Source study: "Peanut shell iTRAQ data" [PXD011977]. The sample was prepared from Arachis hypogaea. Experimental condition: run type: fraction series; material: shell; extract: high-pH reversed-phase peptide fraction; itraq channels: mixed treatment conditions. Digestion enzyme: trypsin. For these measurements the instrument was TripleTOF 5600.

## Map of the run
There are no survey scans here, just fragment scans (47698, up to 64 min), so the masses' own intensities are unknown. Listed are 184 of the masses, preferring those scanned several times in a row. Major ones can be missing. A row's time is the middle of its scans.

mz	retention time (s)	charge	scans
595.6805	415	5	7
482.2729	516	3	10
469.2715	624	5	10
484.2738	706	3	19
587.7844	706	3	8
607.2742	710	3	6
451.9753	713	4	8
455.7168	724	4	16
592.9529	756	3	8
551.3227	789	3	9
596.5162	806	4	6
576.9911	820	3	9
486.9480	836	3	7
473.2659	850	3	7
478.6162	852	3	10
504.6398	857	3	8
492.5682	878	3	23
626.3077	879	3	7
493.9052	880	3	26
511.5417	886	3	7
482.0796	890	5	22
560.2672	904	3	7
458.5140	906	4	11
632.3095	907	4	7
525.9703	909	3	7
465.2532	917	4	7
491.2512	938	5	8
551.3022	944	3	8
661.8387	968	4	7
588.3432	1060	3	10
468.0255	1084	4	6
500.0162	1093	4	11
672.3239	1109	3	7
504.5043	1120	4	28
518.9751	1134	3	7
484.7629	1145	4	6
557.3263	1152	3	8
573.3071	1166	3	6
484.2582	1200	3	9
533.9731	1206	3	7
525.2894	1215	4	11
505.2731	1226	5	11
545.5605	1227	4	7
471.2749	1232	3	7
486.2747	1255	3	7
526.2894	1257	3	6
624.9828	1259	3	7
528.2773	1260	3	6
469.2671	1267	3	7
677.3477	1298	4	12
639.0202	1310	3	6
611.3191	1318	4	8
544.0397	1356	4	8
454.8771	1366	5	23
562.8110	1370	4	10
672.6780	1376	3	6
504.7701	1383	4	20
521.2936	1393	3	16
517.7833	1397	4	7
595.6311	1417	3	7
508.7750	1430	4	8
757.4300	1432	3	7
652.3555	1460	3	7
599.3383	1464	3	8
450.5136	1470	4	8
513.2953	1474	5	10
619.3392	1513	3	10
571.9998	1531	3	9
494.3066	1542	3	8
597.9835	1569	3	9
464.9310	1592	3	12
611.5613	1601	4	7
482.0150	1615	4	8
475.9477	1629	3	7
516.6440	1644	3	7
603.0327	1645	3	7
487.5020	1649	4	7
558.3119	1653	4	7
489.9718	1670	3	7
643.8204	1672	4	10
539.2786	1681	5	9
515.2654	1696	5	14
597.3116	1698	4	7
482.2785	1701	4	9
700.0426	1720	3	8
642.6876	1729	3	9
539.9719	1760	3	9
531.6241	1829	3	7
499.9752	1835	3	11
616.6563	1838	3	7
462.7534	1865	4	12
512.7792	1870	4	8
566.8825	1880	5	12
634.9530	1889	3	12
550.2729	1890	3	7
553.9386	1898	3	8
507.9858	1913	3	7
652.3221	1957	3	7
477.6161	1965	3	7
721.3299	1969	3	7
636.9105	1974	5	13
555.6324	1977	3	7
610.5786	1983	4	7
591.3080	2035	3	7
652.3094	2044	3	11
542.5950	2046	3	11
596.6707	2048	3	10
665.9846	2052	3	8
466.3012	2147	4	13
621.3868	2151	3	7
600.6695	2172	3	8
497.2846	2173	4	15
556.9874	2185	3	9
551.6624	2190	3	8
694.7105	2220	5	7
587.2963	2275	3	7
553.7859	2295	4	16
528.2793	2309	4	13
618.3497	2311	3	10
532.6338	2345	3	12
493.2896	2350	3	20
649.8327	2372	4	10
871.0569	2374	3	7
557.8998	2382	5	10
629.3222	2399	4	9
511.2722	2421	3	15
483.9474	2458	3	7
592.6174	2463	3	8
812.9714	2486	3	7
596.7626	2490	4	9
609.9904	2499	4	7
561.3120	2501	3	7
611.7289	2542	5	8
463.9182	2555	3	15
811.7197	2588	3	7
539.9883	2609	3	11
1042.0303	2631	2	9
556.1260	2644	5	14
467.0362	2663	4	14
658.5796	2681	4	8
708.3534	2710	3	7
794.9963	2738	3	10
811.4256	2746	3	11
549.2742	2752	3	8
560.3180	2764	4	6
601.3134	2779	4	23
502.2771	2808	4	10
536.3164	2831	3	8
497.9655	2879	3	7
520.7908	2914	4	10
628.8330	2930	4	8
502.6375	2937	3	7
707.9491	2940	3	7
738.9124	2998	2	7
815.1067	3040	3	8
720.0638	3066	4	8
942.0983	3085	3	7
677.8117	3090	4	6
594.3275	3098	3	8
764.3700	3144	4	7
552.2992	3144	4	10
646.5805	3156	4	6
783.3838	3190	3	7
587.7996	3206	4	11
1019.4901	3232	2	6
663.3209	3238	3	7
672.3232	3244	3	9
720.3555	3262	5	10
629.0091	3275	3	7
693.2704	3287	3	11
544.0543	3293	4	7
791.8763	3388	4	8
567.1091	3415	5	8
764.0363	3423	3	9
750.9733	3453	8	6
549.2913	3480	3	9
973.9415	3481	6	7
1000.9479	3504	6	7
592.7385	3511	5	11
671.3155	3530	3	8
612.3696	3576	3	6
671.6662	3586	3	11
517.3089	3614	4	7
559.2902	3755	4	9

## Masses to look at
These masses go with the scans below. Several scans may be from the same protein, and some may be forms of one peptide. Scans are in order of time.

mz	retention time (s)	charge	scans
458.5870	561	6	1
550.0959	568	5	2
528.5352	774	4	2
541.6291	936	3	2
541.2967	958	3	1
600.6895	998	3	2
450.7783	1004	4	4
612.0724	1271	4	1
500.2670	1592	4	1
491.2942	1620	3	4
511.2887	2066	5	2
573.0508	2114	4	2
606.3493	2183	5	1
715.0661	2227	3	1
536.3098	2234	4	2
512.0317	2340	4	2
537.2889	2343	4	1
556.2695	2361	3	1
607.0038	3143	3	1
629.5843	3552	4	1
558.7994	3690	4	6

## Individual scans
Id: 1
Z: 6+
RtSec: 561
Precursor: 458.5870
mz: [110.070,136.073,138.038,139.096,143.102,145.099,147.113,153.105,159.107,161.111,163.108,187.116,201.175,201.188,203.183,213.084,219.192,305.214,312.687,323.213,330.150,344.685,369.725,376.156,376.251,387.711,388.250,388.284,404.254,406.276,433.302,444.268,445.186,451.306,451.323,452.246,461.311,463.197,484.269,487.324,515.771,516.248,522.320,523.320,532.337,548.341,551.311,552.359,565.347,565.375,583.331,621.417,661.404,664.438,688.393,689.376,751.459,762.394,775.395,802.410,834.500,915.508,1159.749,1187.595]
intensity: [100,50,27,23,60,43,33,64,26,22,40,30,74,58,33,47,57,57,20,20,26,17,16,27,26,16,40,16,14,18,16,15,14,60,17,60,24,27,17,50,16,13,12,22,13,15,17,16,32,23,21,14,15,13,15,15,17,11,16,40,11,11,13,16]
Call: (itraq8)-M(ox)VHNIDASK(itraq8)PDYSVNK(itraq8) (very high, 99%)
Protein: Cupin type-1 domain-containing protein (Ahy_B03g062349, A0A444ZU18)
Ion assignments: 110.070 imm H; 136.073 imm Y; 305.214 tag ion; 344.685 b3++; 376.156 PDY internal; 376.251 y4++; 451.323 y1; 452.246 b1; 487.324 b2-CH4SO; 515.771 b6++; 523.320 a2; 548.341 y2-NH3; 551.311 b2; 565.375 y2; 664.438 y3; 688.393 b3; 751.459 y4; 802.410 b4; 915.508 b5

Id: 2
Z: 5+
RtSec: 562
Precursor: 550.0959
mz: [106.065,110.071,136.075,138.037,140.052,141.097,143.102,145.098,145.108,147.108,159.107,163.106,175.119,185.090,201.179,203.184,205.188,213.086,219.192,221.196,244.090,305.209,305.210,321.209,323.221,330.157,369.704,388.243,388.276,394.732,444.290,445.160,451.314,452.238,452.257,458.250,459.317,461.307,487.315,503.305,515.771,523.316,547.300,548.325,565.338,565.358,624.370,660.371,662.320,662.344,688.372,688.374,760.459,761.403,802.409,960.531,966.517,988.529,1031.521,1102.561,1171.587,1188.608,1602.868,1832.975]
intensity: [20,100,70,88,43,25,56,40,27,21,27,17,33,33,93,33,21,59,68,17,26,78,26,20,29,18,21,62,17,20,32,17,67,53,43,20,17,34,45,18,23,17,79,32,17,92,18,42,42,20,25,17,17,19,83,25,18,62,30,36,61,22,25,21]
The same neutral mass as scan 1, in a different charge state and at about the same time. The peaks in common include that scan's b1, b4, b6++ and y1.
Call: (itraq8)-M(ox)VHNIDASK(itraq8)PDYSVNK(itraq8) (very high, 99%)
Protein: Cupin type-1 domain-containing protein (Ahy_B03g062349, A0A444ZU18)
Ion assignments: 110.071 imm H; 136.075 imm Y; 305.210 tag ion; 451.314 y1; 452.257 b1; 458.250 b5++; 487.315 b2-CH4SO; 515.771 b6++; 523.316 a2; 548.325 y2-NH3; 565.358 y2; 624.370 b3-CH4SO; 660.371 a3; 688.374 b3; 802.409 b4; 966.517 b6-CH4SO; 1171.587 b8-NH3; 1188.608 b8; 1602.868 b9-H2O; 1832.975 b11

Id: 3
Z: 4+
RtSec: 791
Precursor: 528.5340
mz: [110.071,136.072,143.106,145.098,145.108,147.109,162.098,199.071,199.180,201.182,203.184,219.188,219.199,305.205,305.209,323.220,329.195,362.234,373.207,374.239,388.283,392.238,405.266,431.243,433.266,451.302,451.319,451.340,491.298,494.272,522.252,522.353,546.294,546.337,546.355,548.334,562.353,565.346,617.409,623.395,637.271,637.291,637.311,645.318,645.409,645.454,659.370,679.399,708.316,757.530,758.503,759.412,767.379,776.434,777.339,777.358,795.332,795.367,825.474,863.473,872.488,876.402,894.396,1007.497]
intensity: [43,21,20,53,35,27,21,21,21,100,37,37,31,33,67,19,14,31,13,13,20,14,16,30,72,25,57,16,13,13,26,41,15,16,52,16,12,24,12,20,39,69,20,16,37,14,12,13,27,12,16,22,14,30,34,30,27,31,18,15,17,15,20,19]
Call: (itraq8)-GC(cam)DASVLIQSPNNK(itraq8) (very high, 99%)
Protein: Peroxidase (Ahy_A01g001543, A0A445ENL7)
Ion assignments: 305.209 tag ion; 362.234 b1; 451.319 y1; 494.272 a2; 522.252 b2; 548.334 y2-NH3; 565.346 y2; 637.291 b3; 679.399 y3; 708.316 b4; 759.412 y4-NH3; 776.434 y4; 777.358 b5-H2O; 795.367 b5; 863.473 y5; 876.402 b6-H2O; 894.396 b6; 1007.497 b7

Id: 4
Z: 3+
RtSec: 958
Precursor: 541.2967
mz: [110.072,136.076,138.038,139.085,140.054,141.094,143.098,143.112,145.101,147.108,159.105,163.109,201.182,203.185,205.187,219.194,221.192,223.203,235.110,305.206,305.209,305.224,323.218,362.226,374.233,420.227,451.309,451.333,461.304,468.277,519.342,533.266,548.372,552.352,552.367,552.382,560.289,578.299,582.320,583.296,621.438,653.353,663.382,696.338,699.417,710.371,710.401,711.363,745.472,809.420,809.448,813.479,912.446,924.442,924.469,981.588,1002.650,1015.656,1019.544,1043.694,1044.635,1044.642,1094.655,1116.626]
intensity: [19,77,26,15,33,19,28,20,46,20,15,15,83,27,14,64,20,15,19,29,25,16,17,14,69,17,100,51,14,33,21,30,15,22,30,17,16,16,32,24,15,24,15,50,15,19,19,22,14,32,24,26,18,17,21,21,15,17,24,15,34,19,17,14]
Call: (itraq8)-YNAGVNFTK(itraq8) (very high, 99%)
Protein: Mitochondrial outer membrane protein porin (Ahy_B10g105436, A0A444X7Z4)
Ion assignments: 136.076 imm Y; 305.209 tag ion; 468.277 b1; 552.367 y2; 582.320 b2; 653.353 b3; 710.371 b4; 809.448 b5; 813.479 y4

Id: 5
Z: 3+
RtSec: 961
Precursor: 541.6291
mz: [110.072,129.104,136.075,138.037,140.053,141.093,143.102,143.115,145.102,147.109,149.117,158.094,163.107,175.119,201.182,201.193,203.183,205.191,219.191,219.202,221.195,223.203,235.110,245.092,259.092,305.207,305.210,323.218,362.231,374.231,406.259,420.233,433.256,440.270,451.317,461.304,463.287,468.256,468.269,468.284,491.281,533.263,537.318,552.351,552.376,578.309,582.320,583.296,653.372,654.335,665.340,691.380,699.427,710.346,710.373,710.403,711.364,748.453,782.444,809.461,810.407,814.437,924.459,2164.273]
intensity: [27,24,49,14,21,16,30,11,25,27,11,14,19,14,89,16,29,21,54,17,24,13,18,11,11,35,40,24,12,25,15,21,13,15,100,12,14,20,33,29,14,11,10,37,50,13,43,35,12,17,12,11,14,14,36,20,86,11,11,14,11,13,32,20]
Against scan 4, the neutral mass is about 1.00 Da heavier. Shared peaks include that scan's b1, b2, b4, b5 and y2.
Call: (itraq8)-YNAGVN(deam)FTK(itraq8) (low, 60%); (itraq8)-YN(deam)AGVNFTK(itraq8) (very low, 30%)
Protein: Mitochondrial outer membrane protein porin (Ahy_B10g105436, A0A444X7Z4)
Ion assignments for the leading candidate: 136.075 imm Y; 305.210 tag ion; 440.270 a1; 451.317 y1; 468.269 b1; 552.376 y2; 578.309 y8++; 582.320 b2; 653.372 b3; 699.427 y3; 710.373 b4; 809.461 b5; 814.437 y4; 924.459 b6

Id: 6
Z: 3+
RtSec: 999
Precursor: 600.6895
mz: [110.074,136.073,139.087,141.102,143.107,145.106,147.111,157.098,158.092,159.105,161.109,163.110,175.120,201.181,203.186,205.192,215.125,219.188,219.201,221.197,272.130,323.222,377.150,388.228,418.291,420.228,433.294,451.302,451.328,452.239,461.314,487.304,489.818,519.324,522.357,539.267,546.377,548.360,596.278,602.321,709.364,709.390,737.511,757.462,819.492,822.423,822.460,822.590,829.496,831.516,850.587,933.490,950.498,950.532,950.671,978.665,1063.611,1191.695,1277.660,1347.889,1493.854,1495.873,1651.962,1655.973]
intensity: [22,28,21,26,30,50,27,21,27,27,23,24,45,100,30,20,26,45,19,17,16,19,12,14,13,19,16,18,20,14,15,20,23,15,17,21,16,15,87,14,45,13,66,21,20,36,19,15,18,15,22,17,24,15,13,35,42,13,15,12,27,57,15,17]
Call: (itraq8)-K(itraq8)IQIIGSYGGR (very high, 99%)
Protein: Enoyl reductase (ER) domain-containing protein (Ahy_A03g012282, A0A445DSZ0)
Ion assignments: 158.092 y1-NH3; 175.120 y1; 272.130 y3-NH3; 452.239 y4; 489.818 b3++; 539.267 y5; 546.377 b4++; 596.278 y6; 709.364 y7; 737.511 b1; 822.460 y8; 822.590 a2; 850.587 b2; 933.490 y9-NH3; 950.498 y9; 950.671 a3; 978.665 b3; 1063.611 y10

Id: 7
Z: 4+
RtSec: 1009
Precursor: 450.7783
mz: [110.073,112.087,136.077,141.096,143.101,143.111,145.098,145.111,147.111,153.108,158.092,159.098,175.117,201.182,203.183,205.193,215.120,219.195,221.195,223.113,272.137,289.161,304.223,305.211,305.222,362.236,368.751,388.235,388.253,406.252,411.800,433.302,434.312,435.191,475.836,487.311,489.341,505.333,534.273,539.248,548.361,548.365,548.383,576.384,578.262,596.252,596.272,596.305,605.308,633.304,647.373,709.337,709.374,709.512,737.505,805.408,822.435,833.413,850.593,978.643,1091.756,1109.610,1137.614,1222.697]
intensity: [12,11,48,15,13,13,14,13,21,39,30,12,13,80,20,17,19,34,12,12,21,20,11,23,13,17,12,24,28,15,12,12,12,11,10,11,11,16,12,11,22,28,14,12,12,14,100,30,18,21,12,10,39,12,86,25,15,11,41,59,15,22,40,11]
The same neutral mass as scan 6, in a different charge state and at about the same time. The peaks in common include that scan's b1, b2, b3, y1, y6 and y7.
Call: (itraq8)-K(itraq8)IQIIGSYGGR (very high, 99%)
Protein: Enoyl reductase (ER) domain-containing protein (Ahy_A03g012282, A0A445DSZ0)
Ion assignments: 112.087 imm R-NH3; 136.077 imm Y; 158.092 y1-NH3; 175.117 y1; 272.137 y3-NH3; 289.161 y3; 305.211 tag ion; 435.191 y4-NH3; 539.248 y5; 578.262 y6-H2O; 596.272 y6; 709.374 y7; 709.512 a1; 737.505 b1; 805.408 y8-NH3; 822.435 y8; 850.593 b2; 978.643 b3

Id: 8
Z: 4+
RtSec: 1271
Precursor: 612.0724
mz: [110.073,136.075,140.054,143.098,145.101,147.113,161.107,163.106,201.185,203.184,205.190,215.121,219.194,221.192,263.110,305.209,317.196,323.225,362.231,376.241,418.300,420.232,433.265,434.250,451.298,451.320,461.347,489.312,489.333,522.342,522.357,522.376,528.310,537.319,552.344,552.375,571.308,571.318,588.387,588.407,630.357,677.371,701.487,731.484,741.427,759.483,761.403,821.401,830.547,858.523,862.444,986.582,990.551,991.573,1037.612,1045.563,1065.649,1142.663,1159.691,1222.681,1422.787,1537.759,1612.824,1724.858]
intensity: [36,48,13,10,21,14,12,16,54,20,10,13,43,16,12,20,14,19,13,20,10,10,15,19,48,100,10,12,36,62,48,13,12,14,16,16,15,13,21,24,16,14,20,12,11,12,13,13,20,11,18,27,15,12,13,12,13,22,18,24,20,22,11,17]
Call: (itraq8)-RLNAVQSSFDDADSIAK(itraq8) (very high, 98%)
Protein: NAD(P)-binding domain-containing protein (Ahy_B03g068348, A0A445A9P7)
Ion assignments: 305.209 tag ion; 451.320 y1; 522.357 y2; 528.310 b7-H2O++; 537.319 b7++; 731.484 a4; 759.483 b4; 830.547 a5; 858.523 b5; 862.444 b13++; 986.582 b6; 1142.663 b8-H2O; 1422.787 b10; 1537.759 b11

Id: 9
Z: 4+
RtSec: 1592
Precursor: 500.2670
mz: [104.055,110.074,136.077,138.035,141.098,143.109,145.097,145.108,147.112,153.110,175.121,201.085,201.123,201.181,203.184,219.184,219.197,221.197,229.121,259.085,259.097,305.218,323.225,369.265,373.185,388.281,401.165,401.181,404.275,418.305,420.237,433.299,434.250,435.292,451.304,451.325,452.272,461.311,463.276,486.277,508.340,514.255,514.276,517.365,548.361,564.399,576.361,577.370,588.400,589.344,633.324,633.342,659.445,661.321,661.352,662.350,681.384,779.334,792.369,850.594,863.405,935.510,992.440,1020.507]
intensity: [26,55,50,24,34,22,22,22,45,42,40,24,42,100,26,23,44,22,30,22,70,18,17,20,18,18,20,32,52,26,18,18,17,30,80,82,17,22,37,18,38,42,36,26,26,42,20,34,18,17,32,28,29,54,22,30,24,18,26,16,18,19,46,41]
Call: RDELFMAEVNTQLK(itraq8) (very high, 99%)
Protein: Mitochondrial outer membrane protein porin (Ahy_B10g105436, A0A444X7Z4)
Ion assignments: 104.055 imm M; 201.085 b3++; 373.185 a3; 401.181 b3; 433.299 y1-H2O; 451.325 y1; 514.255 b4; 564.399 y2; 633.324 a5; 661.321 b5; 792.369 b6; 863.405 b7; 992.440 b8

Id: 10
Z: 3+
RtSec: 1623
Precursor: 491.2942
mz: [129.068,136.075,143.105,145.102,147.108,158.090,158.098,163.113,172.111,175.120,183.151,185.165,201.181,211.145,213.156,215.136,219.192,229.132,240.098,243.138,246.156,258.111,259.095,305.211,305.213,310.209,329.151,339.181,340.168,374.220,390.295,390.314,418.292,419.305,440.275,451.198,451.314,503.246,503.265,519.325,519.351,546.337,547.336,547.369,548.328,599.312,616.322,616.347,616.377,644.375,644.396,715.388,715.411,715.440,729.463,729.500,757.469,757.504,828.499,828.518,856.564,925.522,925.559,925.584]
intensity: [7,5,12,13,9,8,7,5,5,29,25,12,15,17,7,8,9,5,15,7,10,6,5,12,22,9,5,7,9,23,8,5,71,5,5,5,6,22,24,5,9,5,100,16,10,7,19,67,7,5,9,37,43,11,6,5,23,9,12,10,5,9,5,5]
Call: (itraq8)-LEPLVIEQAR (very high, 99%)
Protein: Sigma 54 modulation/S30EA ribosomal protein C-terminal domain-containing protein (Ahy_A10g048942, A0A445B6D1)
Ion assignments: 158.090 y1-NH3; 175.120 y1; 183.151 PL-CO internal; 211.145 PL internal; 229.132 y2-NH3; 240.098 EQ-H2O internal; 243.138 y4-H2O++; 246.156 y2; 258.111 EQ internal; 305.213 tag ion; 310.209 PLV internal; 329.151 EQA internal; 374.220 y3; 390.295 a1; 418.292 b1; 503.265 y4; 519.351 a2; 547.336 b2; 599.312 y5-NH3; 616.347 y5; 616.377 a3; 644.396 b3; 715.411 y6; 757.469 b4; 828.499 y7; 856.564 b5; 925.559 y8

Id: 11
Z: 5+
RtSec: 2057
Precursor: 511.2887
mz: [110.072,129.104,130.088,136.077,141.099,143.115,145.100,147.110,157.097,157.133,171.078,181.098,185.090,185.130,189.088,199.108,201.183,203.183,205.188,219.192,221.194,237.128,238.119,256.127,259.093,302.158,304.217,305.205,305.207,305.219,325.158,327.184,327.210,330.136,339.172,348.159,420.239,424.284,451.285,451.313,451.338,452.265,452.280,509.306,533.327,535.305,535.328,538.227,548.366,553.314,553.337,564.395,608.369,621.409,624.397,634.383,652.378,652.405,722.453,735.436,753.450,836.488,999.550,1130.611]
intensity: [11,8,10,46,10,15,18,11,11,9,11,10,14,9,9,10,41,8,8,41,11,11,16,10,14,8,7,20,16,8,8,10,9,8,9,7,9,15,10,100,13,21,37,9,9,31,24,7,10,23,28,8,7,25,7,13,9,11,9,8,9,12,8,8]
Call: (itraq8)-FTVTTYSPTGVAITSTGIK(itraq8) (high, 90%)
Protein: Mitochondrial outer membrane protein porin (Ahy_B10g105436, A0A444X7Z4)
Ion assignments: 136.077 imm Y; 238.119 PTG-H2O internal; 256.127 PTG internal; 305.207 tag ion; 348.159 YSP internal; 424.284 a1; 451.313 y1; 452.280 b1; 535.328 b2-H2O; 553.337 b2; 564.395 y2; 621.409 y3; 624.397 a3; 634.383 b3-H2O; 652.405 b3; 722.453 y4; 735.436 b4-H2O; 753.450 b4; 836.488 b5-H2O; 999.550 b6-H2O

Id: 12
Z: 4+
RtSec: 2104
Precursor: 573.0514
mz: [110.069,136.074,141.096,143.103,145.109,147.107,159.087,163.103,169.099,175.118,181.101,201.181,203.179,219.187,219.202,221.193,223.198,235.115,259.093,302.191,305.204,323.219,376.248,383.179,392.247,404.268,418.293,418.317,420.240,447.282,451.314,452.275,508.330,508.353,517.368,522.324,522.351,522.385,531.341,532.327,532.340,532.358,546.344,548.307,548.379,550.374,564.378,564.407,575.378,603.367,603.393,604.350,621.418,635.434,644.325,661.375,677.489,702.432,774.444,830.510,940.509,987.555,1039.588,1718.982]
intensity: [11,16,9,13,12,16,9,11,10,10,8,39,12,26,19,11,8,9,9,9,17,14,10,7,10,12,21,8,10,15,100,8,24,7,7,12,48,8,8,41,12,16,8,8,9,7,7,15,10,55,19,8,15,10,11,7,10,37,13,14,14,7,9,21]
Compared with scan 8, the neutral mass is about 156.08 Da lighter. Shared peaks include scan 8's y1 and y2. Moved by the same mass: that scan's b5 to 702.432 (b4 here), b6 to 830.510 (b5 here).
Call: (itraq8)-LNAVQSSFDDADSIAK(itraq8) (very high, 99%)
Protein: NAD(P)-binding domain-containing protein (Ahy_B03g068348, A0A445A9P7)
Ion assignments: 418.293 b1; 451.314 y1; 522.351 y2; 532.340 b2; 575.378 a3; 603.367 b3; 635.434 y3; 702.432 b4; 830.510 b5; 987.555 b7-NH3

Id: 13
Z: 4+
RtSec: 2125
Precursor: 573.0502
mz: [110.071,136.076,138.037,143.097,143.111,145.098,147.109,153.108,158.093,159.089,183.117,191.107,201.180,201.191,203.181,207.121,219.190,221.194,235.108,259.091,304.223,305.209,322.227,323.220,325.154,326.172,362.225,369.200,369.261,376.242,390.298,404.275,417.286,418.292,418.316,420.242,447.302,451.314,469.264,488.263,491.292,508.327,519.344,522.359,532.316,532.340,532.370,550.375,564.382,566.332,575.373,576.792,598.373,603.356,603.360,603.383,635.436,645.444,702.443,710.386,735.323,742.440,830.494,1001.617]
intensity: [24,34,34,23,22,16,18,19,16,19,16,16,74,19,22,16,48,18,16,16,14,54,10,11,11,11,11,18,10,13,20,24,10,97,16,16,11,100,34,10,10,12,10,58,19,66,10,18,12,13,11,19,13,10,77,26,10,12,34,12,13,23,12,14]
The same precursor as scan 12 and at about the same time. Recurring here: scan 12's b1, b2, b4, b5, y1, y2 and y3.
Call: (itraq8)-LNAVQSSFDDADSIAK(itraq8) (very high, 99%)
Protein: NAD(P)-binding domain-containing protein (Ahy_B03g068348, A0A445A9P7)
Ion assignments: 305.209 tag ion; 390.298 a1; 418.292 b1; 451.314 y1; 522.359 y2; 532.340 b2; 575.373 a3; 603.383 b3; 635.436 y3; 702.443 b4; 830.494 b5

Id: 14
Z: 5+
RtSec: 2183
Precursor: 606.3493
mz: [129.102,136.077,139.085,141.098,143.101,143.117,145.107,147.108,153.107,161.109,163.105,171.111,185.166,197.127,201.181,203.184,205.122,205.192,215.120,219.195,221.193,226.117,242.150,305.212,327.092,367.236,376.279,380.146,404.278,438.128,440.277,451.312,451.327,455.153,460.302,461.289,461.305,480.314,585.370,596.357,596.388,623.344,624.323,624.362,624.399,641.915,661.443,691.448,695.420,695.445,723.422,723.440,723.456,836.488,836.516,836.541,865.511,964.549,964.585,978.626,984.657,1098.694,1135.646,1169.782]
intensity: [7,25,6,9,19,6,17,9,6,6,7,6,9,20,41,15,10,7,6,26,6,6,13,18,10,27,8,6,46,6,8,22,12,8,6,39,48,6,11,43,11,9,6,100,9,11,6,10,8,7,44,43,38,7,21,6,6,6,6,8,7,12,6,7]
Call: (itraq8)-VGYVIQGNNGVAGIVLANTK(itraq8)K(itraq8) (very high, 99%)
Protein: Cupin type-1 domain-containing protein (Ahy_B03g062349, A0A444ZU18)
Ion assignments: 136.077 imm Y; 143.117 VA-CO internal; 171.111 VA internal; 242.150 IQ internal; 305.212 tag ion; 376.279 a1; 404.278 b1; 451.312 y1; 461.305 b2; 585.370 y5++; 596.357 a3; 624.362 b3; 641.915 y6++; 691.448 y7++; 695.445 a4; 723.440 b4; 836.516 b5; 964.585 b6; 984.657 y3; 1098.694 y4; 1135.646 b8; 1169.782 y5

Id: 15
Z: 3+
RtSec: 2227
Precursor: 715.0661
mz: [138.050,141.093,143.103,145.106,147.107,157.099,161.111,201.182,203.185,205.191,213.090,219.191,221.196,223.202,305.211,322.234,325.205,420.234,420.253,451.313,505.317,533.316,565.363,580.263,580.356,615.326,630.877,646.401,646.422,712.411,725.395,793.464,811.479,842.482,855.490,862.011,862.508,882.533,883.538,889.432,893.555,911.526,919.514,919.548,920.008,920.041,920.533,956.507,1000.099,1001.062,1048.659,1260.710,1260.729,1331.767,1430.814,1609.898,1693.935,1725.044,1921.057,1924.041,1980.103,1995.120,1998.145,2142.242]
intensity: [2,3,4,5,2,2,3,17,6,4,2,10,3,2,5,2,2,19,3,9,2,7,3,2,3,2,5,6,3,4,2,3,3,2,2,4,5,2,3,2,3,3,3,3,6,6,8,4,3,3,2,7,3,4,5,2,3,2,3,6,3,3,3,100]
Call: (itraq8)-DLLFVRPDAVFNK(itraq8) isolated at M+1 (high, 90%)
Protein: glucose-6-phosphate 1-epimerase (Ahy_Scaffold1g106747, A0A444WRX1)
Ion assignments: 305.211 tag ion; 420.234 b1; 451.313 y1; 505.317 a2; 533.316 b2; 565.363 y2; 630.877 b8++; 646.401 b3; 712.411 y3; 793.464 b4; 811.479 y4; 862.011 y12++; 862.508 y12++ M+1; 882.533 y5; 883.538 y5 M+1; 1048.659 b6; 1260.729 b8; 1331.767 b9; 1430.814 b10; 1609.898 y11; 2142.242 parent

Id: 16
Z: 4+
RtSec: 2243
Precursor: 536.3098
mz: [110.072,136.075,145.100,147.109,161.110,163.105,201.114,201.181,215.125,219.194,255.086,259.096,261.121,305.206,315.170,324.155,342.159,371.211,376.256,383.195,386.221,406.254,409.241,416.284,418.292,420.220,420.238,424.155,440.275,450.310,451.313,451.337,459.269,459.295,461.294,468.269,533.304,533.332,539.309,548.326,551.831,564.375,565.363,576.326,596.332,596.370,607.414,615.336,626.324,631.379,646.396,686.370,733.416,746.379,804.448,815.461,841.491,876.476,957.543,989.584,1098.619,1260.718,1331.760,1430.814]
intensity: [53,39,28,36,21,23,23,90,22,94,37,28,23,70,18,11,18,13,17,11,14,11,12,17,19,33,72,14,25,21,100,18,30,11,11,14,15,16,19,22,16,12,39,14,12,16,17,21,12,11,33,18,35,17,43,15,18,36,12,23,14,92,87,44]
Call: (itraq8)-DLLFVRPDAVFNK(itraq8) (very high, 99%)
Protein: glucose-6-phosphate 1-epimerase (Ahy_Scaffold1g106747, A0A444WRX1)
Ion assignments: 305.206 tag ion; 383.195 PDAV internal; 406.254 y4++; 420.238 b1; 451.313 y1; 533.332 b2; 539.309 y7-NH3++; 548.326 y2-NH3; 565.363 y2; 646.396 b3; 1260.718 b8; 1331.760 b9; 1430.814 b10

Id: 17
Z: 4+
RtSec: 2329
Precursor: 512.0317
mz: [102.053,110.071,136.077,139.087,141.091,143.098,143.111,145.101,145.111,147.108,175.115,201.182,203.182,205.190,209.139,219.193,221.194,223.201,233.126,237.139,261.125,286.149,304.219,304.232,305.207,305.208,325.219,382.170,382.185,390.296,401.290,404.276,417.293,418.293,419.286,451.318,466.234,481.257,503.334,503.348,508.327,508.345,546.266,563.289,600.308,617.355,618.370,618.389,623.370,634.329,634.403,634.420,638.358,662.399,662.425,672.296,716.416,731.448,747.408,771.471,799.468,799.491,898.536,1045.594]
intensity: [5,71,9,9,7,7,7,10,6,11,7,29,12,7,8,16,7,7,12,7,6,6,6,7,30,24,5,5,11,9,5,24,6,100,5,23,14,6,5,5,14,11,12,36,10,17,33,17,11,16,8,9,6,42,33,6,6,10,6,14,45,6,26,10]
Call: (itraq8)-IPFHVFFTEDGK(itraq8) (very high, 99%)
Protein: Beta-adaptin-like protein (Ahy_A03g016193, A0A445E2J5)
Ion assignments: 102.053 imm E; 110.071 imm H; 305.208 tag ion; 382.185 PFH internal; 390.296 a1; 418.293 b1; 451.318 y1; 481.257 PFHV internal; 508.345 y2; 623.370 y3; 634.420 a3; 638.358 b8-H2O++; 662.425 b3; 771.471 a4; 799.468 b4; 898.536 b5; 1045.594 b6

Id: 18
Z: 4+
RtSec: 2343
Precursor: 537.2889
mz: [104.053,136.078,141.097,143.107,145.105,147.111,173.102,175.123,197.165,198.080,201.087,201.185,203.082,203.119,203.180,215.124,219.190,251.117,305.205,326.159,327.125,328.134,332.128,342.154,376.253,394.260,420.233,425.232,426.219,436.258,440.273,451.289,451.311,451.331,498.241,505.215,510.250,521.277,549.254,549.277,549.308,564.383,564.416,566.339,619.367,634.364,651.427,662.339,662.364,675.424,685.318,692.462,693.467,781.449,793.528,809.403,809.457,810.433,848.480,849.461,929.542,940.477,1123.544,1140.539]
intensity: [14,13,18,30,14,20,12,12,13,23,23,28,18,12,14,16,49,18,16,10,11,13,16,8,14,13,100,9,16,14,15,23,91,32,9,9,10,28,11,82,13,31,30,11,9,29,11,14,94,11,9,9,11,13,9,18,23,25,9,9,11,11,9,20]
Compared with scan 9, this peptide measures about 148.09 Da heavier. Moved by the same mass: scan 9's b3 to 549.277 (b2 here), b6 to 940.477 (b5 here), b8 to 1140.539 (b7 here).
Call: (itraq8)-DELFMAEVNTQLK(itraq8) (very high, 99%)
Protein: Mitochondrial outer membrane protein porin (Ahy_B10g105436, A0A444X7Z4)
Ion assignments: 104.053 imm M; 201.087 AE internal; 203.082 MA internal; 332.128 MAE internal; 420.233 b1; 451.311 y1; 521.277 a2; 549.277 b2; 564.416 y2; 634.364 a3; 662.364 b3; 675.424 y3-NH3; 692.462 y3; 781.449 a4; 793.528 y4; 809.457 b4; 940.477 b5; 1140.539 b7

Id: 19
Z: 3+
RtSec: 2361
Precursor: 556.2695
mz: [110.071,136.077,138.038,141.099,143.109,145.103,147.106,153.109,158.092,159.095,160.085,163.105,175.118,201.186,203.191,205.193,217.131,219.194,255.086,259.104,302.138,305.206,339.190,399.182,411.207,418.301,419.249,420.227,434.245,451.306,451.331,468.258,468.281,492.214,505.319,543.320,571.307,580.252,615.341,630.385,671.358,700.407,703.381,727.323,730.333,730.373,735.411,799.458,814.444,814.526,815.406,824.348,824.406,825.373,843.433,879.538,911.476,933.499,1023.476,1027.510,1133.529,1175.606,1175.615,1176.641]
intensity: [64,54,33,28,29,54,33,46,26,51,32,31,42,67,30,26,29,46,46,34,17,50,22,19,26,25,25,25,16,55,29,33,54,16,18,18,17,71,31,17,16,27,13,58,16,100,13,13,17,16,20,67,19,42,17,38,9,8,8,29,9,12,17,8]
Call: (itraq8)-YFDLPFC(cam)STGR (very high, 98%)
Protein: Transmembrane 9 superfamily member (Ahy_B03g061963, A0A444ZSJ2)
Ion assignments: 136.077 imm Y; 158.092 y1-NH3; 175.118 y1; 420.227 y4; 468.281 b1; 580.252 y5; 615.341 b2; 727.323 y6; 730.373 b3; 824.348 y7; 843.433 b4

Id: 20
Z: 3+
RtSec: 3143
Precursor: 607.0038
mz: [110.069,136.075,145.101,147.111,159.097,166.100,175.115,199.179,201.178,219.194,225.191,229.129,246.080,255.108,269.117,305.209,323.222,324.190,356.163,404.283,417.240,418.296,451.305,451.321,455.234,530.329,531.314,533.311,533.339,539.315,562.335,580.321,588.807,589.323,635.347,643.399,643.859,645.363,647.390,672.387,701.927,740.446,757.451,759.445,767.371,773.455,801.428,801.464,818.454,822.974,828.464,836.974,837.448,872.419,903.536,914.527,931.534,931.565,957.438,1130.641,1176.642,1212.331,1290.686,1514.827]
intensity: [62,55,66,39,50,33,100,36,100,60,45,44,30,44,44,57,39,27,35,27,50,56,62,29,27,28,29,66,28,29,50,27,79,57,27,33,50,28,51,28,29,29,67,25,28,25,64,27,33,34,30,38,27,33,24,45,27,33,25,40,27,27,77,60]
Call: (itraq8)-LDRELMNLILER (very high, 99%)
Protein: CNNM transmembrane domain-containing protein (Ahy_A03g011762, A0A445DRN4)
Ion assignments: 175.115 y1; 305.209 tag ion; 417.240 y3; 418.296 b1; 530.329 y4; 533.311 b2; 580.321 b7-NH3++; 588.807 b7++; 635.347 y10-NH3++; 643.399 y5; 643.859 y10++; 645.363 b8++; 672.387 b3-NH3; 701.927 b9++; 740.446 y6-NH3; 757.451 y6; 801.428 b4-NH3; 818.454 b4; 822.974 b11++; 914.527 b5-NH3; 931.565 b5; 1130.641 y9; 1176.642 b7

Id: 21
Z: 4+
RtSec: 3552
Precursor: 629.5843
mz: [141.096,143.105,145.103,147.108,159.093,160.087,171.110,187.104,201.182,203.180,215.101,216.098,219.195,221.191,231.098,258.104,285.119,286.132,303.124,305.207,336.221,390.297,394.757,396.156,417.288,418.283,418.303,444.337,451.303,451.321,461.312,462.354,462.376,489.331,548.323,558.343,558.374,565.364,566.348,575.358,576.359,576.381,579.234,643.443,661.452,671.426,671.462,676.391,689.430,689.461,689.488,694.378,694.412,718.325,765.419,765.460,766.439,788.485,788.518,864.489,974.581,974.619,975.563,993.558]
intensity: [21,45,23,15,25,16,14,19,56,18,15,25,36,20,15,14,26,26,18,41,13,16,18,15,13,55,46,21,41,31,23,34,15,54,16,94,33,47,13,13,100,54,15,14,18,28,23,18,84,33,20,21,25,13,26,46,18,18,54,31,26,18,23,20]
Call: (itraq8)-IASLVADVFSNTEVAENK(itraq8) (very high, 99%)
Protein: NAD(P)-binding domain-containing protein (Ahy_B03g068348, A0A445A9P7)
Ion assignments: 390.297 a1; 418.303 b1; 451.321 y1; 489.331 b2; 548.323 y2-NH3; 558.343 b3-H2O; 565.364 y2; 576.359 b3; 661.452 a4; 671.426 b4-H2O; 676.391 y3-H2O; 689.461 b4; 694.412 y3; 765.460 y4; 788.518 b5; 864.489 y5; 974.581 b7; 975.563 y6-H2O; 993.558 y6

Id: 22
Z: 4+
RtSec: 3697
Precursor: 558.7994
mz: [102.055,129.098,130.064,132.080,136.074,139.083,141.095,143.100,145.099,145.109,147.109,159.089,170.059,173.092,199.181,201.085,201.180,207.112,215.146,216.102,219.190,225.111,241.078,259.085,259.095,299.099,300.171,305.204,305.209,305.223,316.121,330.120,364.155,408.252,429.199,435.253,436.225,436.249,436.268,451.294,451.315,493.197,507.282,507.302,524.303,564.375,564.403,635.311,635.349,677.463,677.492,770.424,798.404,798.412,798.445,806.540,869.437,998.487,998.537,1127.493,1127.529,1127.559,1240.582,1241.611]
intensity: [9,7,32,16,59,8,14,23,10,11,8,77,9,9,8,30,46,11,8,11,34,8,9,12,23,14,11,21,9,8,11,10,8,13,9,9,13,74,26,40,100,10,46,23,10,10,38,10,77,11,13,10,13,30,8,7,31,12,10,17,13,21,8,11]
Call: (itraq8)-MAQYAEELWELLK(itraq8) (very high, 99%)
Protein: a variant or close relative of Ferredoxin--NADP reductase, chloroplastic (Ahy_A01g003976, A0A445EUV7)
Ion assignments: 102.055 imm E; 136.074 imm Y; 159.089 imm W; 173.092 AE-CO internal; 201.085 AE internal; 241.078 EE-H2O internal; 259.095 EE internal; 300.171 LW internal; 305.209 tag ion; 364.155 YAE internal; 408.252 a1; 436.249 b1; 451.315 y1; 493.197 YAEE internal; 507.282 b2; 564.403 y2; 635.349 b3; 677.492 y3; 770.424 a4; 798.412 b4; 806.540 y4; 869.437 b5; 998.487 b6; 1127.529 b7; 1240.582 b8

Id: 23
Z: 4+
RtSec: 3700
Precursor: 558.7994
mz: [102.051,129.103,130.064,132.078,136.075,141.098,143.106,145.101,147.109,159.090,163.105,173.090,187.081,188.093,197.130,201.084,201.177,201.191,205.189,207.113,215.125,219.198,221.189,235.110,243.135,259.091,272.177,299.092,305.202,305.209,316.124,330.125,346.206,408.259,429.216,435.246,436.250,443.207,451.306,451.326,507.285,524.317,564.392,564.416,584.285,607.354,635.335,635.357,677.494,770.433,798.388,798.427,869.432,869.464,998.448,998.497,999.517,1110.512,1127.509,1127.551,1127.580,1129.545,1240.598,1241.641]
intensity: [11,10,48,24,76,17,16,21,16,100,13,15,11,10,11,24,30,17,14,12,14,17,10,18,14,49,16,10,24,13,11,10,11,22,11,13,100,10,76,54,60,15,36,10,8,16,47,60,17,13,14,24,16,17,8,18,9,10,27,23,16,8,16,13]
Same precursor as scan 22 and at about the same time. The peaks in common include that scan's b3, b4, b6, b7, b8, y1, y2 and y3.
Call: (itraq8)-MAQYAEELWELLK(itraq8) (very high, 99%)
Protein: a variant or close relative of Ferredoxin--NADP reductase, chloroplastic (Ahy_A01g003976, A0A445EUV7)
Ion assignments: 136.075 imm Y; 159.090 imm W; 207.113 YA-CO internal; 235.110 YA internal; 243.135 EL internal; 259.091 EE internal; 408.259 a1; 429.216 ELW internal; 436.250 b1; 451.326 y1; 507.285 b2; 564.392 y2; 607.354 a3; 635.357 b3; 677.494 y3; 770.433 a4; 798.427 b4; 869.464 b5; 998.497 b6; 999.517 b6 M+1; 1110.512 b7-NH3; 1127.551 b7; 1240.598 b8

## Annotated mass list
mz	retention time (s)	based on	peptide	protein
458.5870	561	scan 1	(itraq8)-M(ox)VHNIDASK(itraq8)PDYSVNK(itraq8)	Cupin type-1 domain-containing protein (A0A444ZU18)
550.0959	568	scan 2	(itraq8)-M(ox)VHNIDASK(itraq8)PDYSVNK(itraq8)	Cupin type-1 domain-containing protein (A0A444ZU18)
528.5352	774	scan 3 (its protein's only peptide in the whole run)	(itraq8)-GC(cam)DASVLIQSPNNK(itraq8)	Peroxidase (A0A445ENL7) (rests on one peptide)
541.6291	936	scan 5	(itraq8)-YNAGVN(deam)FTK(itraq8) (site uncertain)	Mitochondrial outer membrane protein porin (A0A444X7Z4)
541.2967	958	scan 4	(itraq8)-YNAGVNFTK(itraq8)	Mitochondrial outer membrane protein porin (A0A444X7Z4)
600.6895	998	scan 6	(itraq8)-K(itraq8)IQIIGSYGGR	Enoyl reductase (ER) domain-containing protein (A0A445DSZ0)
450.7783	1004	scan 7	(itraq8)-K(itraq8)IQIIGSYGGR	Enoyl reductase (ER) domain-containing protein (A0A445DSZ0)
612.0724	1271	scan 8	(itraq8)-RLNAVQSSFDDADSIAK(itraq8)	NAD(P)-binding domain-containing protein (A0A445A9P7)
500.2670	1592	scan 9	RDELFMAEVNTQLK(itraq8)	Mitochondrial outer membrane protein porin (A0A444X7Z4)
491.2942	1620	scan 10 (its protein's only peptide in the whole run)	(itraq8)-LEPLVIEQAR	Sigma 54 modulation/S30EA ribosomal protein C-terminal domain-containing protein (A0A445B6D1) (rests on one peptide)
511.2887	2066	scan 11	(itraq8)-FTVTTYSPTGVAITSTGIK(itraq8)	Mitochondrial outer membrane protein porin (A0A444X7Z4)
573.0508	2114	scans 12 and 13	(itraq8)-LNAVQSSFDDADSIAK(itraq8)	NAD(P)-binding domain-containing protein (A0A445A9P7)
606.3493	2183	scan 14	(itraq8)-VGYVIQGNNGVAGIVLANTK(itraq8)K(itraq8)	Cupin type-1 domain-containing protein (A0A444ZU18)
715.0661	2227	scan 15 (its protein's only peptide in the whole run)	(itraq8)-DLLFVRPDAVFNK(itraq8) isolated at M+1	glucose-6-phosphate 1-epimerase (A0A444WRX1) (rests on one peptide)
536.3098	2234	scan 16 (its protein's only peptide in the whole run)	(itraq8)-DLLFVRPDAVFNK(itraq8)	glucose-6-phosphate 1-epimerase (A0A444WRX1) (rests on one peptide)
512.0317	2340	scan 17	(itraq8)-IPFHVFFTEDGK(itraq8)	Beta-adaptin-like protein (A0A445E2J5)
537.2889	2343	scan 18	(itraq8)-DELFMAEVNTQLK(itraq8)	Mitochondrial outer membrane protein porin (A0A444X7Z4)
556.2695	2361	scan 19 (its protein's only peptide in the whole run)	(itraq8)-YFDLPFC(cam)STGR	Transmembrane 9 superfamily member (A0A444ZSJ2) (rests on one peptide)
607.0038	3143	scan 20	(itraq8)-LDRELMNLILER	CNNM transmembrane domain-containing protein (A0A445DRN4)
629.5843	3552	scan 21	(itraq8)-IASLVADVFSNTEVAENK(itraq8)	NAD(P)-binding domain-containing protein (A0A445A9P7)
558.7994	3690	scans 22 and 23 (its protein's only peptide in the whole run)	(itraq8)-MAQYAEELWELLK(itraq8)	a variant or close relative of Ferredoxin--NADP reductase, chloroplastic (A0A445EUV7) (rests on one peptide)

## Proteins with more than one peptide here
- Scans 1, 2 and 14: 2 peptides of Cupin type-1 domain-containing protein (Ahy_B03g062349, A0A444ZU18). These scans cover residues 57-77 and 189-204 of its 357 residues.
- Scans 4, 5, 9, 11 and 18: 4 peptides of Mitochondrial outer membrane protein porin (Ahy_B10g105436, A0A444X7Z4). These scans cover residues 29-61 and 223-231 of its 341 residues.
- Scans 8, 12, 13 and 21: 3 peptides of NAD(P)-binding domain-containing protein (Ahy_B03g068348, A0A445A9P7). These scans cover residues 160-176 and 309-326 of its 522 residues.